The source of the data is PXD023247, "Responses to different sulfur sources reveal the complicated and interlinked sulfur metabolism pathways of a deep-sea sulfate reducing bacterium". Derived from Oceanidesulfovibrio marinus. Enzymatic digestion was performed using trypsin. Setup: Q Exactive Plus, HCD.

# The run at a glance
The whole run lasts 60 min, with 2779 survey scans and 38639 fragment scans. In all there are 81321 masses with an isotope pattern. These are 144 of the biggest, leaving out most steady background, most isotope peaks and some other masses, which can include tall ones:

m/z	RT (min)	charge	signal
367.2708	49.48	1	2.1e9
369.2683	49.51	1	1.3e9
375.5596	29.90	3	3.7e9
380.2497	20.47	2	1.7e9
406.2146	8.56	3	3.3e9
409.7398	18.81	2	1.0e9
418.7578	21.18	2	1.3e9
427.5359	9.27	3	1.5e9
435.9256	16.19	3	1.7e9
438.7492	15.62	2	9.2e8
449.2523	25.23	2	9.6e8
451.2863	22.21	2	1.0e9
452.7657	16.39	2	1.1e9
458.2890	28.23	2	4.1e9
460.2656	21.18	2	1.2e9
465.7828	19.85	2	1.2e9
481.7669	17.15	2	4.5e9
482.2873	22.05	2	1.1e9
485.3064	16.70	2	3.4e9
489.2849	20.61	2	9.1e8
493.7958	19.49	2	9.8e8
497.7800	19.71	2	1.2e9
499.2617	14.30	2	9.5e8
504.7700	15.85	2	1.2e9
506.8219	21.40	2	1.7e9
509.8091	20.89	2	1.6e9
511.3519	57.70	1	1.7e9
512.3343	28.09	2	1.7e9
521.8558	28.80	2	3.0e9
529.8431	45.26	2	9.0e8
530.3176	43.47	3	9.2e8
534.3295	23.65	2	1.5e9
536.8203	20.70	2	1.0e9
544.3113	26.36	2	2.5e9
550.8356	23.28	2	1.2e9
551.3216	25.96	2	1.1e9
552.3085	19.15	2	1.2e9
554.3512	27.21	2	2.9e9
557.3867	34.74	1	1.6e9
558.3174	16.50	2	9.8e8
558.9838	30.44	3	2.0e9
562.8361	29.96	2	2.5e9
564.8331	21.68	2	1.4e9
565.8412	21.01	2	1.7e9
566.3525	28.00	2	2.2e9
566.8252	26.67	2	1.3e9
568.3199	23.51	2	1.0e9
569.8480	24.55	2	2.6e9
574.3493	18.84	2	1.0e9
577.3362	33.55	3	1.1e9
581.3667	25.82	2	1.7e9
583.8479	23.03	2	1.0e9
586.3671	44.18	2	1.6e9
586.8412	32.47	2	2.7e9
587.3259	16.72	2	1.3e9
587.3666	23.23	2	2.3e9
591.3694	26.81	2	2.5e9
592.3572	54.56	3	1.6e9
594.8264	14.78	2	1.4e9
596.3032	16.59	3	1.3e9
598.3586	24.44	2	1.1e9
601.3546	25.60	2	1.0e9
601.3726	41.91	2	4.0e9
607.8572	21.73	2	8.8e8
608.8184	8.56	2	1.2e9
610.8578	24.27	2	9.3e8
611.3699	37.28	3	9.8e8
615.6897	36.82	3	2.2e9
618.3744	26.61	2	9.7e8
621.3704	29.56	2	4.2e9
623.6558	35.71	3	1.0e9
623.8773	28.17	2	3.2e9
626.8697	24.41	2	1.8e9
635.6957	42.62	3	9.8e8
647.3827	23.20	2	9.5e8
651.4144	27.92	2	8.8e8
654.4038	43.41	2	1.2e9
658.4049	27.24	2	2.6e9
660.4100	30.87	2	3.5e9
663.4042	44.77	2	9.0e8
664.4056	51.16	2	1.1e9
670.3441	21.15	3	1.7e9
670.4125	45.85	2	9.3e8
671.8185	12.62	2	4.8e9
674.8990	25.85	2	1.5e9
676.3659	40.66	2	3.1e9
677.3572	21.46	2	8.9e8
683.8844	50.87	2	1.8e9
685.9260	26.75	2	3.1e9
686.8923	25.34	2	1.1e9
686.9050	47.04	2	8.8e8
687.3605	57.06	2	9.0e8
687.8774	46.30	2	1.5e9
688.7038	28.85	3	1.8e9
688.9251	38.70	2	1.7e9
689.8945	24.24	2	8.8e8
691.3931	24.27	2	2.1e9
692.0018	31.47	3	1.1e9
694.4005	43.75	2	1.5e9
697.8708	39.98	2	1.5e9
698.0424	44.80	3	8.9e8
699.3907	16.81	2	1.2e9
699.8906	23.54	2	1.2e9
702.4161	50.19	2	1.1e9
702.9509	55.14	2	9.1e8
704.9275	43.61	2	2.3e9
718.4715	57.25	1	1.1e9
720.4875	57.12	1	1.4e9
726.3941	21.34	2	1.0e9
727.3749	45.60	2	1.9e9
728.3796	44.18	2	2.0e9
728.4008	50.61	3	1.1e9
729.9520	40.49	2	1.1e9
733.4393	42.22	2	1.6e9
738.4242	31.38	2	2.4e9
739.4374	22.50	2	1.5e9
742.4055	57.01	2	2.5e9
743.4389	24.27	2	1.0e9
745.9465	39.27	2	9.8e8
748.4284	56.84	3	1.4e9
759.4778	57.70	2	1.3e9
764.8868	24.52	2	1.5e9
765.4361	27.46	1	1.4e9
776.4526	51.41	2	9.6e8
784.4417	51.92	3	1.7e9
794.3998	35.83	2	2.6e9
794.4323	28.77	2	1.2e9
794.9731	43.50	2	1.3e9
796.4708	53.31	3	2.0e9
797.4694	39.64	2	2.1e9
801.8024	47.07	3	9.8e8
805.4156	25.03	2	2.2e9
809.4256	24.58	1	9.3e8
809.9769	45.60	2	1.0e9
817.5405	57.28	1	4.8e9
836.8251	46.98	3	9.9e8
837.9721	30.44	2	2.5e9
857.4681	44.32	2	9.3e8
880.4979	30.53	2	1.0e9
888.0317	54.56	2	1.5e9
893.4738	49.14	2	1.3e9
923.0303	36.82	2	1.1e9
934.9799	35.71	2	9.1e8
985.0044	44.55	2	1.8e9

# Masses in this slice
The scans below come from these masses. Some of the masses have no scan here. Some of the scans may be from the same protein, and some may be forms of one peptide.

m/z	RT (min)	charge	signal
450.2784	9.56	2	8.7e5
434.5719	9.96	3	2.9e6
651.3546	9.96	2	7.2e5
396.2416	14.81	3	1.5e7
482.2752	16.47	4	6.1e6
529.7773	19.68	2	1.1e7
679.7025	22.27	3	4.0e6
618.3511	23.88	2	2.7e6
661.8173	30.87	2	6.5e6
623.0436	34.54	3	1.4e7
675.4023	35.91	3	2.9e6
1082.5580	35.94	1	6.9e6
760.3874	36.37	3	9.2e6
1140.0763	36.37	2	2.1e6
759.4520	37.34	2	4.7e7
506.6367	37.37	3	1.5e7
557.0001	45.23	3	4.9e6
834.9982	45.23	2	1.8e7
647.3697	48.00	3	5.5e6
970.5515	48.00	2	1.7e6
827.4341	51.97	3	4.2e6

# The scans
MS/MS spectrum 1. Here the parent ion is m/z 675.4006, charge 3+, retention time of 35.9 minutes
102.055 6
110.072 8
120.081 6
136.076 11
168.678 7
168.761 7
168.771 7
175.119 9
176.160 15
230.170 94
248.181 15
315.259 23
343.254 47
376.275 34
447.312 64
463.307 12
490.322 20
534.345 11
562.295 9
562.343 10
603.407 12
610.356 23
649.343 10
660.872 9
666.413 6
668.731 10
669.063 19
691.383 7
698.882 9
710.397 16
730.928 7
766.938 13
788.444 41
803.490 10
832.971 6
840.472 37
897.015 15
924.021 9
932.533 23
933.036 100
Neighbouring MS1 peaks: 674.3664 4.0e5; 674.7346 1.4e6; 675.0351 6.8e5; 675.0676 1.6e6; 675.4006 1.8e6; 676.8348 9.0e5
Hits:
- (tmt)-IFLAEGNK(tmt)EDAK(tmt) via the M+2 peak - 99%
Source protein: PEP-CTERM system TPR-repeat protein PrsT (prsT, A0A6P1ZFK3)
Peak annotations:
102.055 6 imm E
110.072 8 ?
120.081 6 imm F
136.076 11 ?
168.678 7 ?
168.761 7 ?
168.771 7 ?
175.119 9 ?
176.160 15 ?
230.170 94 whole tag
248.181 15 ?
315.259 23 a_1
343.254 47 b_1
376.275 34 y_1
447.312 64 y_2
463.307 12 ?
490.322 20 b_2
534.345 11 ?
562.295 9 ?
562.343 10 y_3
603.407 12 b_3
610.356 23 y_7^2+
649.343 10 ?
660.872 9 ?
666.413 6 b_8^2+
668.731 10 p-H2O^3+
669.063 19 p-NH3^3+
691.383 7 y_4
698.882 9 ?
710.397 16 y_9^2+
730.928 7 b_9^2+
766.938 13 y_10^2+
788.444 41 b_10^2+
803.490 10 b_5
832.971 6 ?
840.472 37 y_11^2+
897.015 15 ?
924.021 9 ?
932.533 23 ?
933.036 100 ?

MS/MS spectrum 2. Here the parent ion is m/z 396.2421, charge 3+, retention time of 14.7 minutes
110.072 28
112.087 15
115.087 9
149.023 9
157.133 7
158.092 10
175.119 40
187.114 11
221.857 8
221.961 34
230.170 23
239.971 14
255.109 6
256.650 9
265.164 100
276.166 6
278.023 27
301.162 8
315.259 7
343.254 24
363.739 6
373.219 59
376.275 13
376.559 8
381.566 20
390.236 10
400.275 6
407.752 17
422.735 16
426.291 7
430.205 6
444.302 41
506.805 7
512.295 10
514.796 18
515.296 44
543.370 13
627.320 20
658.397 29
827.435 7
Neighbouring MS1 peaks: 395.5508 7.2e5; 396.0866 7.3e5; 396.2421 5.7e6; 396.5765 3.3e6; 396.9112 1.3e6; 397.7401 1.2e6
Hits:
- (tmt)-ITVDRPTR - 99%
Source protein: ATP-dependent zinc metalloprotease FtsH (hflB, A0ABX6NJG0)
Peak annotations:
110.072 28 ?
112.087 15 imm R-NH3
115.087 9 ?
149.023 9 ?
157.133 7 ?
158.092 10 y_1-NH3
175.119 40 y_1
187.114 11 y_3^2+
221.857 8 ?
221.961 34 ?
230.170 23 whole tag
239.971 14 ?
255.109 6 ?
256.650 9 y_4-NH3^2+
265.164 100 y_4^2+
276.166 6 y_2
278.023 27 ?
301.162 8 ?
315.259 7 a_1
343.254 24 b_1
363.739 6 ?
373.219 59 y_3
376.275 13 ?
376.559 8 ?
381.566 20 ?
390.236 10 p-H2O^3+
400.275 6 ?
407.752 17 b_5^2+
422.735 16 y_7^2+
426.291 7 b_2-H2O
430.205 6 ?
444.302 41 b_2
506.805 7 b_7^2+
512.295 10 y_4-NH3
514.796 18 ?
515.296 44 ?
543.370 13 b_3
627.320 20 y_5-NH3
658.397 29 b_4
827.435 7 y_7-NH3

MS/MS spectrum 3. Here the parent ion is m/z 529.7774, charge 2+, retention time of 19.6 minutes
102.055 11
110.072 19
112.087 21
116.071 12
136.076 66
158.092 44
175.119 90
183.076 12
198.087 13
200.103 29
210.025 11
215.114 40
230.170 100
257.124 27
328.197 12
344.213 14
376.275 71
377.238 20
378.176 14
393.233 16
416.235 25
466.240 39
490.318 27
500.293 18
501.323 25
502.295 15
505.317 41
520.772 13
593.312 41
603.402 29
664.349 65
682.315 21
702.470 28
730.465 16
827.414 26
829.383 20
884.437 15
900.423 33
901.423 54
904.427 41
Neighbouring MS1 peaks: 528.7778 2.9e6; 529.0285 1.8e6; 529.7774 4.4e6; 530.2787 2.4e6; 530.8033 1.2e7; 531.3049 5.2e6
Hits:
- (tmt)-FSEAYGR - 99%
Source protein: Glycosyltransferase family 2 protein (E8L03_01825, A0ABX6NAX5)
Peak annotations:
102.055 11 imm E
110.072 19 ?
112.087 21 imm R-NH3
116.071 12 ?
136.076 66 imm Y
158.092 44 y_1-NH3
175.119 90 y_1
183.076 12 ?
198.087 13 ?
200.103 29 ?
210.025 11 ?
215.114 40 y_2-NH3
230.170 100 whole tag
257.124 27 ?
328.197 12 ?
344.213 14 ?
376.275 71 ?
377.238 20 b_1
378.176 14 y_3-NH3
393.233 16 ?
416.235 25 ?
466.240 39 y_4
490.318 27 ?
500.293 18 ?
501.323 25 ?
502.295 15 ?
505.317 41 ?
520.772 13 p-H2O^2+
593.312 41 b_3
603.402 29 ?
664.349 65 b_4
682.315 21 y_6
702.470 28 ?
730.465 16 ?
827.414 26 b_5
829.383 20 ?
884.437 15 b_6
900.423 33 ?
901.423 54 ?
904.427 41 ?

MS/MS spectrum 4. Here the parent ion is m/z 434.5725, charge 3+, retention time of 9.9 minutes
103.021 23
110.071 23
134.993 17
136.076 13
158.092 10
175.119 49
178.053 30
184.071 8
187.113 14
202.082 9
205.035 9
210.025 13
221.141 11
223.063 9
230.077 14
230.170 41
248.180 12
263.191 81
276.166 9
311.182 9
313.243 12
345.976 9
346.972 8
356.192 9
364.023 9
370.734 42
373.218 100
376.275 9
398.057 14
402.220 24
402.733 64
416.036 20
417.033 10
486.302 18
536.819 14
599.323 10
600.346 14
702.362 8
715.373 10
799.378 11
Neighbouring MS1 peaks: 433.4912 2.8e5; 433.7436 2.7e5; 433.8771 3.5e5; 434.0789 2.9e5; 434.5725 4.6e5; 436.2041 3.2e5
Hits:
- NDK(tmt)DNLPTR - 99%
Source protein: PEP-CTERM system TPR-repeat protein PrsT (prsT, A0A6P1ZFK3)
Peak annotations:
103.021 23 ?
110.071 23 ?
134.993 17 ?
136.076 13 ?
158.092 10 y_1-NH3
175.119 49 y_1
178.053 30 ?
184.071 8 ?
187.113 14 y_3^2+
202.082 9 a_2
205.035 9 ?
210.025 13 ?
221.141 11 ?
223.063 9 ?
230.077 14 b_2
230.170 41 whole tag
248.180 12 ?
263.191 81 ?
276.166 9 y_2
311.182 9 ?
313.243 12 ?
345.976 9 ?
346.972 8 ?
356.192 9 y_3-NH3
364.023 9 ?
370.734 42 ?
373.218 100 y_3
376.275 9 ?
398.057 14 ?
402.220 24 ?
402.733 64 ?
416.036 20 ?
417.033 10 ?
486.302 18 y_4
536.819 14 y_7^2+
599.323 10 ?
600.346 14 y_5
702.362 8 b_4
715.373 10 y_6
799.378 11 b_5-NH3

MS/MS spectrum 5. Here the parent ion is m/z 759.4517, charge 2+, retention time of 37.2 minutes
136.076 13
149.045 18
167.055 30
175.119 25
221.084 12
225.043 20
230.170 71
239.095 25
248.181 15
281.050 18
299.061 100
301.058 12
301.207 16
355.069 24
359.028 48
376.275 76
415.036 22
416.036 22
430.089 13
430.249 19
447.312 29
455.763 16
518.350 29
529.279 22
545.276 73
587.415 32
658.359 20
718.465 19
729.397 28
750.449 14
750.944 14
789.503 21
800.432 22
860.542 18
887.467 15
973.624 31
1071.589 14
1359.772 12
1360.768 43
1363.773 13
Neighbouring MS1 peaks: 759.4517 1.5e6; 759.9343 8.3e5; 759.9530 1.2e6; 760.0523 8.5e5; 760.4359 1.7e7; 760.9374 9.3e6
Hits:
- (tmt)-AEDLAASIAAK(tmt) - 99%
Source protein: PEP-CTERM system TPR-repeat protein PrsT (prsT, A0A6P1ZFK3)
Peak annotations:
136.076 13 ?
149.045 18 ?
167.055 30 ?
175.119 25 ?
221.084 12 ?
225.043 20 ?
230.170 71 whole tag
239.095 25 ?
248.181 15 ?
281.050 18 ?
299.061 100 ?
301.058 12 ?
301.207 16 b_1
355.069 24 ?
359.028 48 ?
376.275 76 y_1
415.036 22 ?
416.036 22 ?
430.089 13 ?
430.249 19 b_2
447.312 29 y_2
455.763 16 ?
518.350 29 y_3
529.279 22 ?
545.276 73 b_3
587.415 32 ?
658.359 20 b_4
718.465 19 y_5
729.397 28 b_5
750.449 14 p-H2O^2+
750.944 14 p-NH3^2+
789.503 21 y_6
800.432 22 b_6
860.542 18 y_7
887.467 15 b_7
973.624 31 y_8
1071.589 14 b_9
1359.772 12 ?
1360.768 43 ?
1363.773 13 ?

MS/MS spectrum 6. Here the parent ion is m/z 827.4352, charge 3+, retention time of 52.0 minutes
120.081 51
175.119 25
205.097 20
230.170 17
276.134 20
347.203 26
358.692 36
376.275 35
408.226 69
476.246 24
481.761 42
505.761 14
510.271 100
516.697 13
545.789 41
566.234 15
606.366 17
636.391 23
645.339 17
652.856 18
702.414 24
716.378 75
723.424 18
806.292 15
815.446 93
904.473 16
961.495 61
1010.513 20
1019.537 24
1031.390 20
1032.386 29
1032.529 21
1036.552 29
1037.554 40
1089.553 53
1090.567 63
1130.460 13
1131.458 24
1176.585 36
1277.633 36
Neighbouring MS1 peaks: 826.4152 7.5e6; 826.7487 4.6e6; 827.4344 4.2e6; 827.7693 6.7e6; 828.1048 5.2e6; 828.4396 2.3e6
Hits:
- (tmt)-ASEQAVFGALTSGAGSDLLEATR - 99%
Source protein: ATP-dependent zinc metalloprotease FtsH (hflB, A0ABX6NJG0)
Peak annotations:
120.081 51 imm F
175.119 25 y_1
205.097 20 int FG
230.170 17 whole tag
276.134 20 int FGA
347.203 26 y_3
358.692 36 ?
376.275 35 ?
408.226 69 ?
476.246 24 y_4
481.761 42 ?
505.761 14 ?
510.271 100 ?
516.697 13 ?
545.789 41 ?
566.234 15 ?
606.366 17 ?
636.391 23 ?
645.339 17 b_4
652.856 18 ?
702.414 24 y_6
716.378 75 b_5
723.424 18 ?
806.292 15 ?
815.446 93 b_6
904.473 16 y_8
961.495 61 y_9
1010.513 20 ?
1019.537 24 b_8
1031.390 20 ?
1032.386 29 ?
1032.529 21 y_10
1036.552 29 ?
1037.554 40 ?
1089.553 53 y_11
1090.567 63 b_9
1130.460 13 ?
1131.458 24 ?
1176.585 36 y_12
1277.633 36 y_13

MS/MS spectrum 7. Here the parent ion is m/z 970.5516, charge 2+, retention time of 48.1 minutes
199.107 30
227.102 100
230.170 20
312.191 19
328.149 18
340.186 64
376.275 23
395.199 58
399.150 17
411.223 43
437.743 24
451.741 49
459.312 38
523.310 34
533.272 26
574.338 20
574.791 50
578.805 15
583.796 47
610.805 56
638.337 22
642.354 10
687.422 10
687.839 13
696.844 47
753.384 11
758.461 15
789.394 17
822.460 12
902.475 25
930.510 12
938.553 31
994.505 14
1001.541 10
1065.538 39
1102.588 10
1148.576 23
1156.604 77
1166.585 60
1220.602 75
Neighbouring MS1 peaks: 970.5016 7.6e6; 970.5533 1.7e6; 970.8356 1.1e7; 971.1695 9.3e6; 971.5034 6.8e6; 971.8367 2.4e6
Hits:
- (tmt)-LEAVNYLQGISM(ox)K(tmt) - 60%
- another sequence or form - 40%
Source protein: PEP-CTERM system TPR-repeat protein PrsT (prsT, A0A6P1ZFK3), if the peptide is right
Peak annotations:
199.107 30 ?
227.102 100 ?
230.170 20 whole tag
312.191 19 ?
328.149 18 ?
340.186 64 ?
376.275 23 y_1
395.199 58 ?
399.150 17 ?
411.223 43 ?
437.743 24 ?
451.741 49 ?
459.312 38 y_2-CH4SO
523.310 34 y_2
533.272 26 ?
574.338 20 ?
574.791 50 ?
578.805 15 ?
583.796 47 ?
610.805 56 ?
638.337 22 ?
642.354 10 ?
687.422 10 ?
687.839 13 ?
696.844 47 ?
753.384 11 ?
758.461 15 ?
789.394 17 ?
822.460 12 ?
902.475 25 b_6-NH3
930.510 12 ?
938.553 31 p-CH4SO^2+
994.505 14 ?
1001.541 10 ?
1065.538 39 ?
1102.588 10 ?
1148.576 23 ?
1156.604 77 ?
1166.585 60 ?
1220.602 75 ?

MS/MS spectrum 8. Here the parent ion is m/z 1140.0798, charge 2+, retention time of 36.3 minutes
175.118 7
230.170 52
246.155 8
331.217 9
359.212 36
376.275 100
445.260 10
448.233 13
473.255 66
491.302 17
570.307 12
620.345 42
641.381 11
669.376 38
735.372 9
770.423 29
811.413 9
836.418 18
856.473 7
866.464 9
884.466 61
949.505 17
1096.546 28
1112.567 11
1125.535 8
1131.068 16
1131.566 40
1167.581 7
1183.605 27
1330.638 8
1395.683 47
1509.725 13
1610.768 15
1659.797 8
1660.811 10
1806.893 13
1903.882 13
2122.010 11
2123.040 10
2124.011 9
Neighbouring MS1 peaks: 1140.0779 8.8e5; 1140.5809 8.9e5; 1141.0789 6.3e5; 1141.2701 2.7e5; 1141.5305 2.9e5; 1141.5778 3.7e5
Hits:
- (tmt)-ENPVTNPDAYLTDEDK(tmt) - 99%
Source protein: Carrier domain-containing protein (E8L03_10420, A0ABX6NFG6)
Peak annotations:
175.118 7 ?
230.170 52 whole tag
246.155 8 ?
331.217 9 a_1
359.212 36 b_1
376.275 100 y_1
445.260 10 a_2
448.233 13 ?
473.255 66 b_2
491.302 17 y_2
570.307 12 b_3
620.345 42 y_3
641.381 11 a_4
669.376 38 b_4
735.372 9 y_4
770.423 29 b_5
811.413 9 ?
836.418 18 y_5
856.473 7 a_6
866.464 9 b_6-H2O
884.466 61 b_6
949.505 17 y_6
1096.546 28 b_8
1112.567 11 y_7
1125.535 8 ?
1131.068 16 p-H2O^2+
1131.566 40 p-NH3^2+
1167.581 7 b_9
1183.605 27 y_8
1330.638 8 b_10
1395.683 47 y_10
1509.725 13 y_11
1610.768 15 y_12
1659.797 8 b_13
1660.811 10 b_13 13C
1806.893 13 y_14
1903.882 13 b_15
2122.010 11 ?
2123.040 10 ?
2124.011 9 ?

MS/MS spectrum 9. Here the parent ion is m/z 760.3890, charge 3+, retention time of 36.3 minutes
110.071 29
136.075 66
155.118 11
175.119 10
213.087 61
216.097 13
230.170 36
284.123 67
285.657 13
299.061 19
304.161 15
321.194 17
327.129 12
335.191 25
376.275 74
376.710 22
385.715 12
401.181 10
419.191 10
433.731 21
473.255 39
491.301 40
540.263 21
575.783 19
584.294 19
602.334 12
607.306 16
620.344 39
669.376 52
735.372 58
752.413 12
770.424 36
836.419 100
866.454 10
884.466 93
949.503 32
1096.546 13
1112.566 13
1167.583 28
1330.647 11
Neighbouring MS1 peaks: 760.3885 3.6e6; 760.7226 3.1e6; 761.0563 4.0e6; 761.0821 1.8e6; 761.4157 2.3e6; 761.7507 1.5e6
Same neutral mass as scan 8, in a different charge state and at about the same time. Recurring here: scan 8's b_10, y_1, y_2, y_3, y_4, y_5, y_6 and y_7.
Hits:
- (tmt)-ENPVTNPDAYLTDEDK(tmt) - 99%
Source protein: Carrier domain-containing protein (E8L03_10420, A0ABX6NFG6)
Peak annotations:
110.071 29 ?
136.075 66 imm Y
155.118 11 ?
175.119 10 ?
213.087 61 int PD
216.097 13 int TN
230.170 36 whole tag
284.123 67 int PDA
285.657 13 ?
299.061 19 ?
304.161 15 ?
321.194 17 ?
327.129 12 int NPD
335.191 25 ?
376.275 74 y_1
376.710 22 ?
385.715 12 ?
401.181 10 ?
419.191 10 ?
433.731 21 ?
473.255 39 b_2
491.301 40 y_2
540.263 21 ?
575.783 19 ?
584.294 19 ?
602.334 12 y_3-H2O
607.306 16 ?
620.344 39 y_3
669.376 52 b_4
735.372 58 y_4
752.413 12 b_5-H2O
770.424 36 b_5
836.419 100 y_5
866.454 10 b_6-H2O
884.466 93 b_6
949.503 32 y_6
1096.546 13 b_8
1112.566 13 y_7
1167.583 28 b_9
1330.647 11 b_10

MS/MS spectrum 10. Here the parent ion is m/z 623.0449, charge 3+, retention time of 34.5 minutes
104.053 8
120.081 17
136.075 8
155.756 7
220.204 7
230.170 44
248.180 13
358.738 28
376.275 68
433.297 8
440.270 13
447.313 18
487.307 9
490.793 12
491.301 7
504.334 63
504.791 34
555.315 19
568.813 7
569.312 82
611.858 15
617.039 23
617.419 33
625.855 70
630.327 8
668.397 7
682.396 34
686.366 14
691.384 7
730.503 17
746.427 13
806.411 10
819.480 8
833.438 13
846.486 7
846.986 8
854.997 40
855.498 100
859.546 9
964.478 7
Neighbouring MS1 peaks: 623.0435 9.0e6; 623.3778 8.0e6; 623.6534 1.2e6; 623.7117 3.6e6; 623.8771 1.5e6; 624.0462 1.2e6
Hits:
- (tmt)-K(tmt)EYEELLQK(tmt) - 99%
Source protein: PEP-CTERM system TPR-repeat protein PrsT (prsT, A0A6P1ZFK3)
Peak annotations:
104.053 8 ?
120.081 17 ?
136.075 8 imm Y
155.756 7 ?
220.204 7 ?
230.170 44 whole tag
248.180 13 ?
358.738 28 b_2^2+
376.275 68 y_1
433.297 8 ?
440.270 13 b_3^2+
447.313 18 ?
487.307 9 y_2-NH3
490.793 12 ?
491.301 7 ?
504.334 63 y_2
504.791 34 b_4^2+
555.315 19 ?
568.813 7 ?
569.312 82 b_5^2+
611.858 15 ?
617.039 23 p-H2O^3+
617.419 33 y_3
625.855 70 b_6^2+
630.327 8 ?
668.397 7 ?
682.396 34 b_7^2+
686.366 14 ?
691.384 7 ?
730.503 17 y_4
746.427 13 b_8^2+
806.411 10 ?
819.480 8 ?
833.438 13 ?
846.486 7 ?
846.986 8 ?
854.997 40 ?
855.498 100 ?
859.546 9 y_5
964.478 7 ?
Probable co-eluting peptide: (tmt)-NNVEFMVDDEAK(tmt) (3+, m/z 623.66): y_2 447.313, b_4 686.366, y_4 691.384, y_5 806.411, b_5 833.438, b_6 964.478

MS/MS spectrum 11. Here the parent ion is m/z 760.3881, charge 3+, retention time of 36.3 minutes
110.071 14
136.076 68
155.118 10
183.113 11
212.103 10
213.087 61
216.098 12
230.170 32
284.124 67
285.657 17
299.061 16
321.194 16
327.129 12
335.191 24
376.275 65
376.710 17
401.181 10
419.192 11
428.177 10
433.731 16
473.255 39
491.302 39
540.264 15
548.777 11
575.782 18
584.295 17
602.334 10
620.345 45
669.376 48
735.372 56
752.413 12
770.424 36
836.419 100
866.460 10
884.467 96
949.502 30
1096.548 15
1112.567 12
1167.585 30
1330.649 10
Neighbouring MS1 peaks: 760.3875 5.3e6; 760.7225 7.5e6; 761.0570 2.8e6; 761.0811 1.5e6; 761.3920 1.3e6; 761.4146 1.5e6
The same neutral mass as scan 8, in a different charge state and at about the same time. Recurring here: that scan's b_10, y_1, y_2, y_3, y_4, y_5, y_6 and y_7.
Hits:
- (tmt)-ENPVTNPDAYLTDEDK(tmt) - 99%
Source protein: Carrier domain-containing protein (E8L03_10420, A0ABX6NFG6)
Peak annotations:
110.071 14 ?
136.076 68 imm Y
155.118 10 ?
183.113 11 ?
212.103 10 int NP
213.087 61 int PD
216.098 12 int TN
230.170 32 whole tag
284.124 67 int PDA
285.657 17 ?
299.061 16 ?
321.194 16 ?
327.129 12 int NPD
335.191 24 ?
376.275 65 y_1
376.710 17 ?
401.181 10 ?
419.192 11 ?
428.177 10 int TNPD
433.731 16 ?
473.255 39 b_2
491.302 39 y_2
540.264 15 ?
548.777 11 ?
575.782 18 ?
584.295 17 ?
602.334 10 y_3-H2O
620.345 45 y_3
669.376 48 b_4
735.372 56 y_4
752.413 12 b_5-H2O
770.424 36 b_5
836.419 100 y_5
866.460 10 b_6-H2O
884.467 96 b_6
949.502 30 y_6
1096.548 15 b_8
1112.567 12 y_7
1167.585 30 b_9
1330.649 10 b_10

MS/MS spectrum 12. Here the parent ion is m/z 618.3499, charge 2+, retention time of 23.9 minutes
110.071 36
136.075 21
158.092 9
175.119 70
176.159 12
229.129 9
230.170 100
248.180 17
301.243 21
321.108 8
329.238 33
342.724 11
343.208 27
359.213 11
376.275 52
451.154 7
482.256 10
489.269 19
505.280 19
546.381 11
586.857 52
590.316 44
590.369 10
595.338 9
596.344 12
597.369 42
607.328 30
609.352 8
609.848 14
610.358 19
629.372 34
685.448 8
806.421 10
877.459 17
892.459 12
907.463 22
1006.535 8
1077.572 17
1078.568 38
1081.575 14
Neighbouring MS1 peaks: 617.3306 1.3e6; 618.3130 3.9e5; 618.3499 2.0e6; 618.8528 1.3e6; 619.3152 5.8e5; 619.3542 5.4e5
Hits:
- (tmt)-VYN(deam)AQAIAR - 98%
Source protein: PEP-CTERM system TPR-repeat protein PrsT (prsT, A0A6P1ZFK3)
Peak annotations:
110.071 36 ?
136.075 21 imm Y
158.092 9 y_1-NH3
175.119 70 y_1
176.159 12 ?
229.129 9 y_2-NH3
230.170 100 whole tag
248.180 17 ?
301.243 21 a_1
321.108 8 ?
329.238 33 b_1
342.724 11 ?
343.208 27 ?
359.213 11 ?
376.275 52 ?
451.154 7 ?
482.256 10 ?
489.269 19 ?
505.280 19 ?
546.381 11 ?
586.857 52 ?
590.316 44 ?
590.369 10 ?
595.338 9 ?
596.344 12 ?
597.369 42 ?
607.328 30 b_3
609.352 8 ?
609.848 14 ?
610.358 19 ?
629.372 34 y_6
685.448 8 ?
806.421 10 b_5
877.459 17 b_6
892.459 12 ?
907.463 22 y_8
1006.535 8 ?
1077.572 17 ?
1078.568 38 ?
1081.575 14 ?

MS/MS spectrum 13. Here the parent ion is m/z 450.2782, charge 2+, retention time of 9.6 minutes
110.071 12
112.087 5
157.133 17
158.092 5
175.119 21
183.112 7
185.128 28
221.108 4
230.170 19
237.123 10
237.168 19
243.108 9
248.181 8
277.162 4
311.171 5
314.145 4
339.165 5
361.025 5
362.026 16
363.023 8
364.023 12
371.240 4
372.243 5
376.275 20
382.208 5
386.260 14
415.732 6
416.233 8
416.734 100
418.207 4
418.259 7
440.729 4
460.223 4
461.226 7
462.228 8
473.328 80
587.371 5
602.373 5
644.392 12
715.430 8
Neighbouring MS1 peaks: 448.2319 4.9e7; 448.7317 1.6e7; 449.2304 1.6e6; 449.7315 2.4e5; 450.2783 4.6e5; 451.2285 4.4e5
Hits:
- LAAGNPK(tmt) - 99%
Source protein: PEP-CTERM system TPR-repeat protein PrsT (prsT, A0A6P1ZFK3)
Peak annotations:
110.071 12 ?
112.087 5 ?
157.133 17 a_2
158.092 5 ?
175.119 21 ?
183.112 7 ?
185.128 28 b_2
221.108 4 ?
230.170 19 whole tag
237.123 10 ?
237.168 19 ?
243.108 9 int AGN
248.181 8 ?
277.162 4 ?
311.171 5 ?
314.145 4 int AAGN
339.165 5 ?
361.025 5 ?
362.026 16 ?
363.023 8 ?
364.023 12 ?
371.240 4 ?
372.243 5 ?
376.275 20 y_1
382.208 5 ?
386.260 14 ?
415.732 6 ?
416.233 8 ?
416.734 100 ?
418.207 4 ?
418.259 7 ?
440.729 4 ?
460.223 4 ?
461.226 7 ?
462.228 8 ?
473.328 80 y_2
587.371 5 y_3
602.373 5 ?
644.392 12 y_4
715.430 8 y_5

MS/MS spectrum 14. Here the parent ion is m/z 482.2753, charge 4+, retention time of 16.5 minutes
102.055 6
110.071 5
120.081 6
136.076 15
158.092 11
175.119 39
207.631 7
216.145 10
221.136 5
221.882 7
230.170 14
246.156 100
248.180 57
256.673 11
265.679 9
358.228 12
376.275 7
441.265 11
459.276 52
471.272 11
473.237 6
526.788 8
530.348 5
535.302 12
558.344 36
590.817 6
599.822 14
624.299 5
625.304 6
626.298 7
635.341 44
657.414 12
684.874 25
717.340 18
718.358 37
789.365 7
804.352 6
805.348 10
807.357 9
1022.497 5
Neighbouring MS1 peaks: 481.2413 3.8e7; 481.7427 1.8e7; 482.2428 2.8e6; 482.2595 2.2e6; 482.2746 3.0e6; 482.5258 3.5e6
Hits: no reliable match

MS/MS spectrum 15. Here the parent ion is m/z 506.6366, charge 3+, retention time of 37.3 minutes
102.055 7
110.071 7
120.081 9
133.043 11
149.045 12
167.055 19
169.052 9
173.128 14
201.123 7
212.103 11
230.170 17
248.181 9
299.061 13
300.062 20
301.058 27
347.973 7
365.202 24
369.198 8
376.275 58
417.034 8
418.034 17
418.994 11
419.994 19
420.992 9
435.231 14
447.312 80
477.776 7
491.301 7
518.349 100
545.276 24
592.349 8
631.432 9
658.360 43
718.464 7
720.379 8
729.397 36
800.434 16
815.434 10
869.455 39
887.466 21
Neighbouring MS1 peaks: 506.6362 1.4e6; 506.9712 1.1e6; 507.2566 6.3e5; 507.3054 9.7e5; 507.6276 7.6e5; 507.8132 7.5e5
The same neutral mass as scan 5, at another charge and at about the same time. The peaks in common include scan 5's b_4, b_5, b_6, b_7, y_1, y_2, y_3 and y_5.
Hits:
- (tmt)-AEDLAASIAAK(tmt) - 99%
Source protein: PEP-CTERM system TPR-repeat protein PrsT (prsT, A0A6P1ZFK3)
Peak annotations:
102.055 7 imm E
110.071 7 ?
120.081 9 ?
133.043 11 ?
149.045 12 ?
167.055 19 ?
169.052 9 ?
173.128 14 int SI-CO
201.123 7 int SI
212.103 11 ?
230.170 17 whole tag
248.181 9 ?
299.061 13 ?
300.062 20 ?
301.058 27 ?
347.973 7 ?
365.202 24 ?
369.198 8 ?
376.275 58 y_1
417.034 8 ?
418.034 17 ?
418.994 11 ?
419.994 19 ?
420.992 9 ?
435.231 14 ?
447.312 80 y_2
477.776 7 ?
491.301 7 ?
518.349 100 y_3
545.276 24 b_3
592.349 8 ?
631.432 9 y_4
658.360 43 b_4
718.464 7 y_5
720.379 8 ?
729.397 36 b_5
800.434 16 b_6
815.434 10 ?
869.455 39 b_7-H2O
887.466 21 b_7

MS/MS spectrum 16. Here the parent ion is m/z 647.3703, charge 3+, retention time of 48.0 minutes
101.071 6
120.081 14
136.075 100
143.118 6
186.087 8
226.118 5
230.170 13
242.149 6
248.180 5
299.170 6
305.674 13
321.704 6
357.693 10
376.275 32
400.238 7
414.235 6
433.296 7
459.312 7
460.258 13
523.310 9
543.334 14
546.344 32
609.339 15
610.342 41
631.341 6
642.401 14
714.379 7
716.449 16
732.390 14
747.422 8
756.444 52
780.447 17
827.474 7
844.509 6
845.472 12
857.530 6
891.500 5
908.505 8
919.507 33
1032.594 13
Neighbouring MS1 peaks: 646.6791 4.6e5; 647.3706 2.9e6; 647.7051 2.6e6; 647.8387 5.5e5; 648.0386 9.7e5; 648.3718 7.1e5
Hits:
- (tmt)-LEAVNYLQGISM(ox)K(tmt) - 99%
Source protein: PEP-CTERM system TPR-repeat protein PrsT (prsT, A0A6P1ZFK3)
Peak annotations:
101.071 6 imm Q
120.081 14 ?
136.075 100 imm Y
143.118 6 ?
186.087 8 int QG
226.118 5 ?
230.170 13 whole tag
242.149 6 int LQ
248.180 5 ?
299.170 6 int LQG
305.674 13 y_3^2+
321.704 6 ?
357.693 10 ?
376.275 32 y_1
400.238 7 ?
414.235 6 ?
433.296 7 ?
459.312 7 y_2-CH4SO
460.258 13 ?
523.310 9 y_2
543.334 14 b_3
546.344 32 y_3-CH4SO
609.339 15 ?
610.342 41 y_3
631.341 6 ?
642.401 14 b_4
714.379 7 ?
716.449 16 y_5-CH4SO
732.390 14 ?
747.422 8 ?
756.444 52 b_5
780.447 17 y_5
827.474 7 ?
844.509 6 y_6-CH4SO
845.472 12 ?
857.530 6 ?
891.500 5 ?
908.505 8 y_6
919.507 33 b_6
1032.594 13 b_7

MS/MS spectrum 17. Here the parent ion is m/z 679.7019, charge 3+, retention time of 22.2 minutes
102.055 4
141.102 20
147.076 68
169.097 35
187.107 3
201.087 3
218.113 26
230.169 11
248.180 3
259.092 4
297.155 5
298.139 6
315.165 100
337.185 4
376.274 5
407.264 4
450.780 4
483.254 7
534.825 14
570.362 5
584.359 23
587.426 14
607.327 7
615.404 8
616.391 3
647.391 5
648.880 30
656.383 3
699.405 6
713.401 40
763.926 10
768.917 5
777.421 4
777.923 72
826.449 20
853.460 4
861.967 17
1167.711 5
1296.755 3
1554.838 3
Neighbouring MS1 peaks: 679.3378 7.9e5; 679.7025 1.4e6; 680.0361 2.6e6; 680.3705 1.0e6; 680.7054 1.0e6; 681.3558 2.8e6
Hits:
- (tmt)-K(tmt)PESPAVEEEPAPAQ - 99%
Source protein: ATP-dependent zinc metalloprotease FtsH (hflB, A0ABX6NJG0)
Peak annotations:
102.055 4 imm E
141.102 20 int PA-CO
147.076 68 y_1
169.097 35 int PA
187.107 3 ?
201.087 3 y_2-NH3
218.113 26 y_2
230.169 11 whole tag
248.180 3 ?
259.092 4 int EE
297.155 5 y_3-H2O
298.139 6 y_3-NH3
315.165 100 y_3
337.185 4 int PAPA
376.274 5 ?
407.264 4 b_3^2+
450.780 4 b_4^2+
483.254 7 y_5
534.825 14 b_6^2+
570.362 5 ?
584.359 23 b_7^2+
587.426 14 b_1
607.327 7 ?
615.404 8 ?
616.391 3 ?
647.391 5 ?
648.880 30 b_8^2+
656.383 3 ?
699.405 6 ?
713.401 40 b_9^2+
763.926 10 ?
768.917 5 b_10-H2O^2+
777.421 4 ?
777.923 72 b_10^2+
826.449 20 b_11^2+
853.460 4 b_12-NH3^2+
861.967 17 b_12^2+
1167.711 5 b_7
1296.755 3 b_8
1554.838 3 b_10

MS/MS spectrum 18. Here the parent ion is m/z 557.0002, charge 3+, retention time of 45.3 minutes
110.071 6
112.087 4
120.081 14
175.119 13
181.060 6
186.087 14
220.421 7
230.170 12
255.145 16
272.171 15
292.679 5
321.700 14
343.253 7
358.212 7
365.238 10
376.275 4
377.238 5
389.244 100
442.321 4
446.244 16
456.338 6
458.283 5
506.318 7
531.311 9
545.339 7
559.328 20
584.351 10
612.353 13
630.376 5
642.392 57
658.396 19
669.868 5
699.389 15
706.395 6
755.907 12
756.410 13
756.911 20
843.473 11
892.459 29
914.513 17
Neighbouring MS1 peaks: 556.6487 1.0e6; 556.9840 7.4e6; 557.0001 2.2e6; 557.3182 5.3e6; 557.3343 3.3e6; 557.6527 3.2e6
Hits:
- (tmt)-LDTVGQAIPGVTLR - 99%
Source protein: Carrier domain-containing protein (E8L03_10420, A0ABX6NFG6)
Peak annotations:
110.071 6 ?
112.087 4 imm R-NH3
120.081 14 ?
175.119 13 y_1
181.060 6 ?
186.087 14 int GQ
220.421 7 ?
230.170 12 whole tag
255.145 16 ?
272.171 15 ?
292.679 5 ?
321.700 14 y_6^2+
343.253 7 b_1
358.212 7 ?
365.238 10 ?
376.275 4 ?
377.238 5 ?
389.244 100 ?
442.321 4 ?
446.244 16 ?
456.338 6 ?
458.283 5 b_2
506.318 7 ?
531.311 9 ?
545.339 7 y_5
559.328 20 b_3
584.351 10 ?
612.353 13 ?
630.376 5 ?
642.392 57 y_6
658.396 19 b_4
669.868 5 ?
699.389 15 ?
706.395 6 ?
755.907 12 ?
756.410 13 ?
756.911 20 ?
843.473 11 b_6
892.459 29 ?
914.513 17 b_7

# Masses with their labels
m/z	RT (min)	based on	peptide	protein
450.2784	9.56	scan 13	LAAGNPK(tmt)	prsT
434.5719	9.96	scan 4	NDK(tmt)DNLPTR	prsT
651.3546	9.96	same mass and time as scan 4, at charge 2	NDK(tmt)DNLPTR	prsT
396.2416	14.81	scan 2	(tmt)-ITVDRPTR	hflB
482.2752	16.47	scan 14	unknown	-
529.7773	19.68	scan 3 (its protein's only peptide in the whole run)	(tmt)-FSEAYGR	Glycosyltransferase family 2 protein (A0ABX6NAX5) (rests on one peptide)
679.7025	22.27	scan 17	(tmt)-K(tmt)PESPAVEEEPAPAQ	hflB
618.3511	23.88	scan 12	(tmt)-VYN(deam)AQAIAR	prsT
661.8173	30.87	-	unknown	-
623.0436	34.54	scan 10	(tmt)-K(tmt)EYEELLQK(tmt)	prsT
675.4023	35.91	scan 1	(tmt)-IFLAEGNK(tmt)EDAK(tmt) via the M+2 peak	prsT
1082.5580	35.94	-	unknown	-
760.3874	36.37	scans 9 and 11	(tmt)-ENPVTNPDAYLTDEDK(tmt)	Carrier domain-containing protein (A0ABX6NFG6)
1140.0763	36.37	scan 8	(tmt)-ENPVTNPDAYLTDEDK(tmt)	Carrier domain-containing protein (A0ABX6NFG6)
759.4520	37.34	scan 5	(tmt)-AEDLAASIAAK(tmt)	prsT
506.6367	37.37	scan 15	(tmt)-AEDLAASIAAK(tmt)	prsT
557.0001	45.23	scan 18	(tmt)-LDTVGQAIPGVTLR	Carrier domain-containing protein (A0ABX6NFG6)
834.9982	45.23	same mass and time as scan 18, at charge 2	(tmt)-LDTVGQAIPGVTLR	Carrier domain-containing protein (A0ABX6NFG6)
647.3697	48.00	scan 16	(tmt)-LEAVNYLQGISM(ox)K(tmt)	prsT
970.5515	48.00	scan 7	(tmt)-LEAVNYLQGISM(ox)K(tmt) (uncertain)	prsT, if the peptide is right
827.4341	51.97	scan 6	(tmt)-ASEQAVFGALTSGAGSDLLEATR	hflB

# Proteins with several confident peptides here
- Scans 1, 4, 5, 10, 12, 13, 15 and 16: 7 peptides of PEP-CTERM system TPR-repeat protein PrsT (prsT, A0A6P1ZFK3). These scans cover residues 110-116, 505-513, 546-554, 587-607, 704-716 and 953-963 of its 966 residues. Scan 7 may belong here too.
- Scans 2, 6 and 17: 3 peptides of ATP-dependent zinc metalloprotease FtsH (hflB, A0ABX6NJG0). These scans cover residues 352-359, 509-531 and 630-644 of its 644 residues.
- Scans 8, 9, 11 and 18: 2 peptides of Carrier domain-containing protein (E8L03_10420, A0ABX6NFG6). These scans cover residues 365-378 and 680-695 of its 924 residues.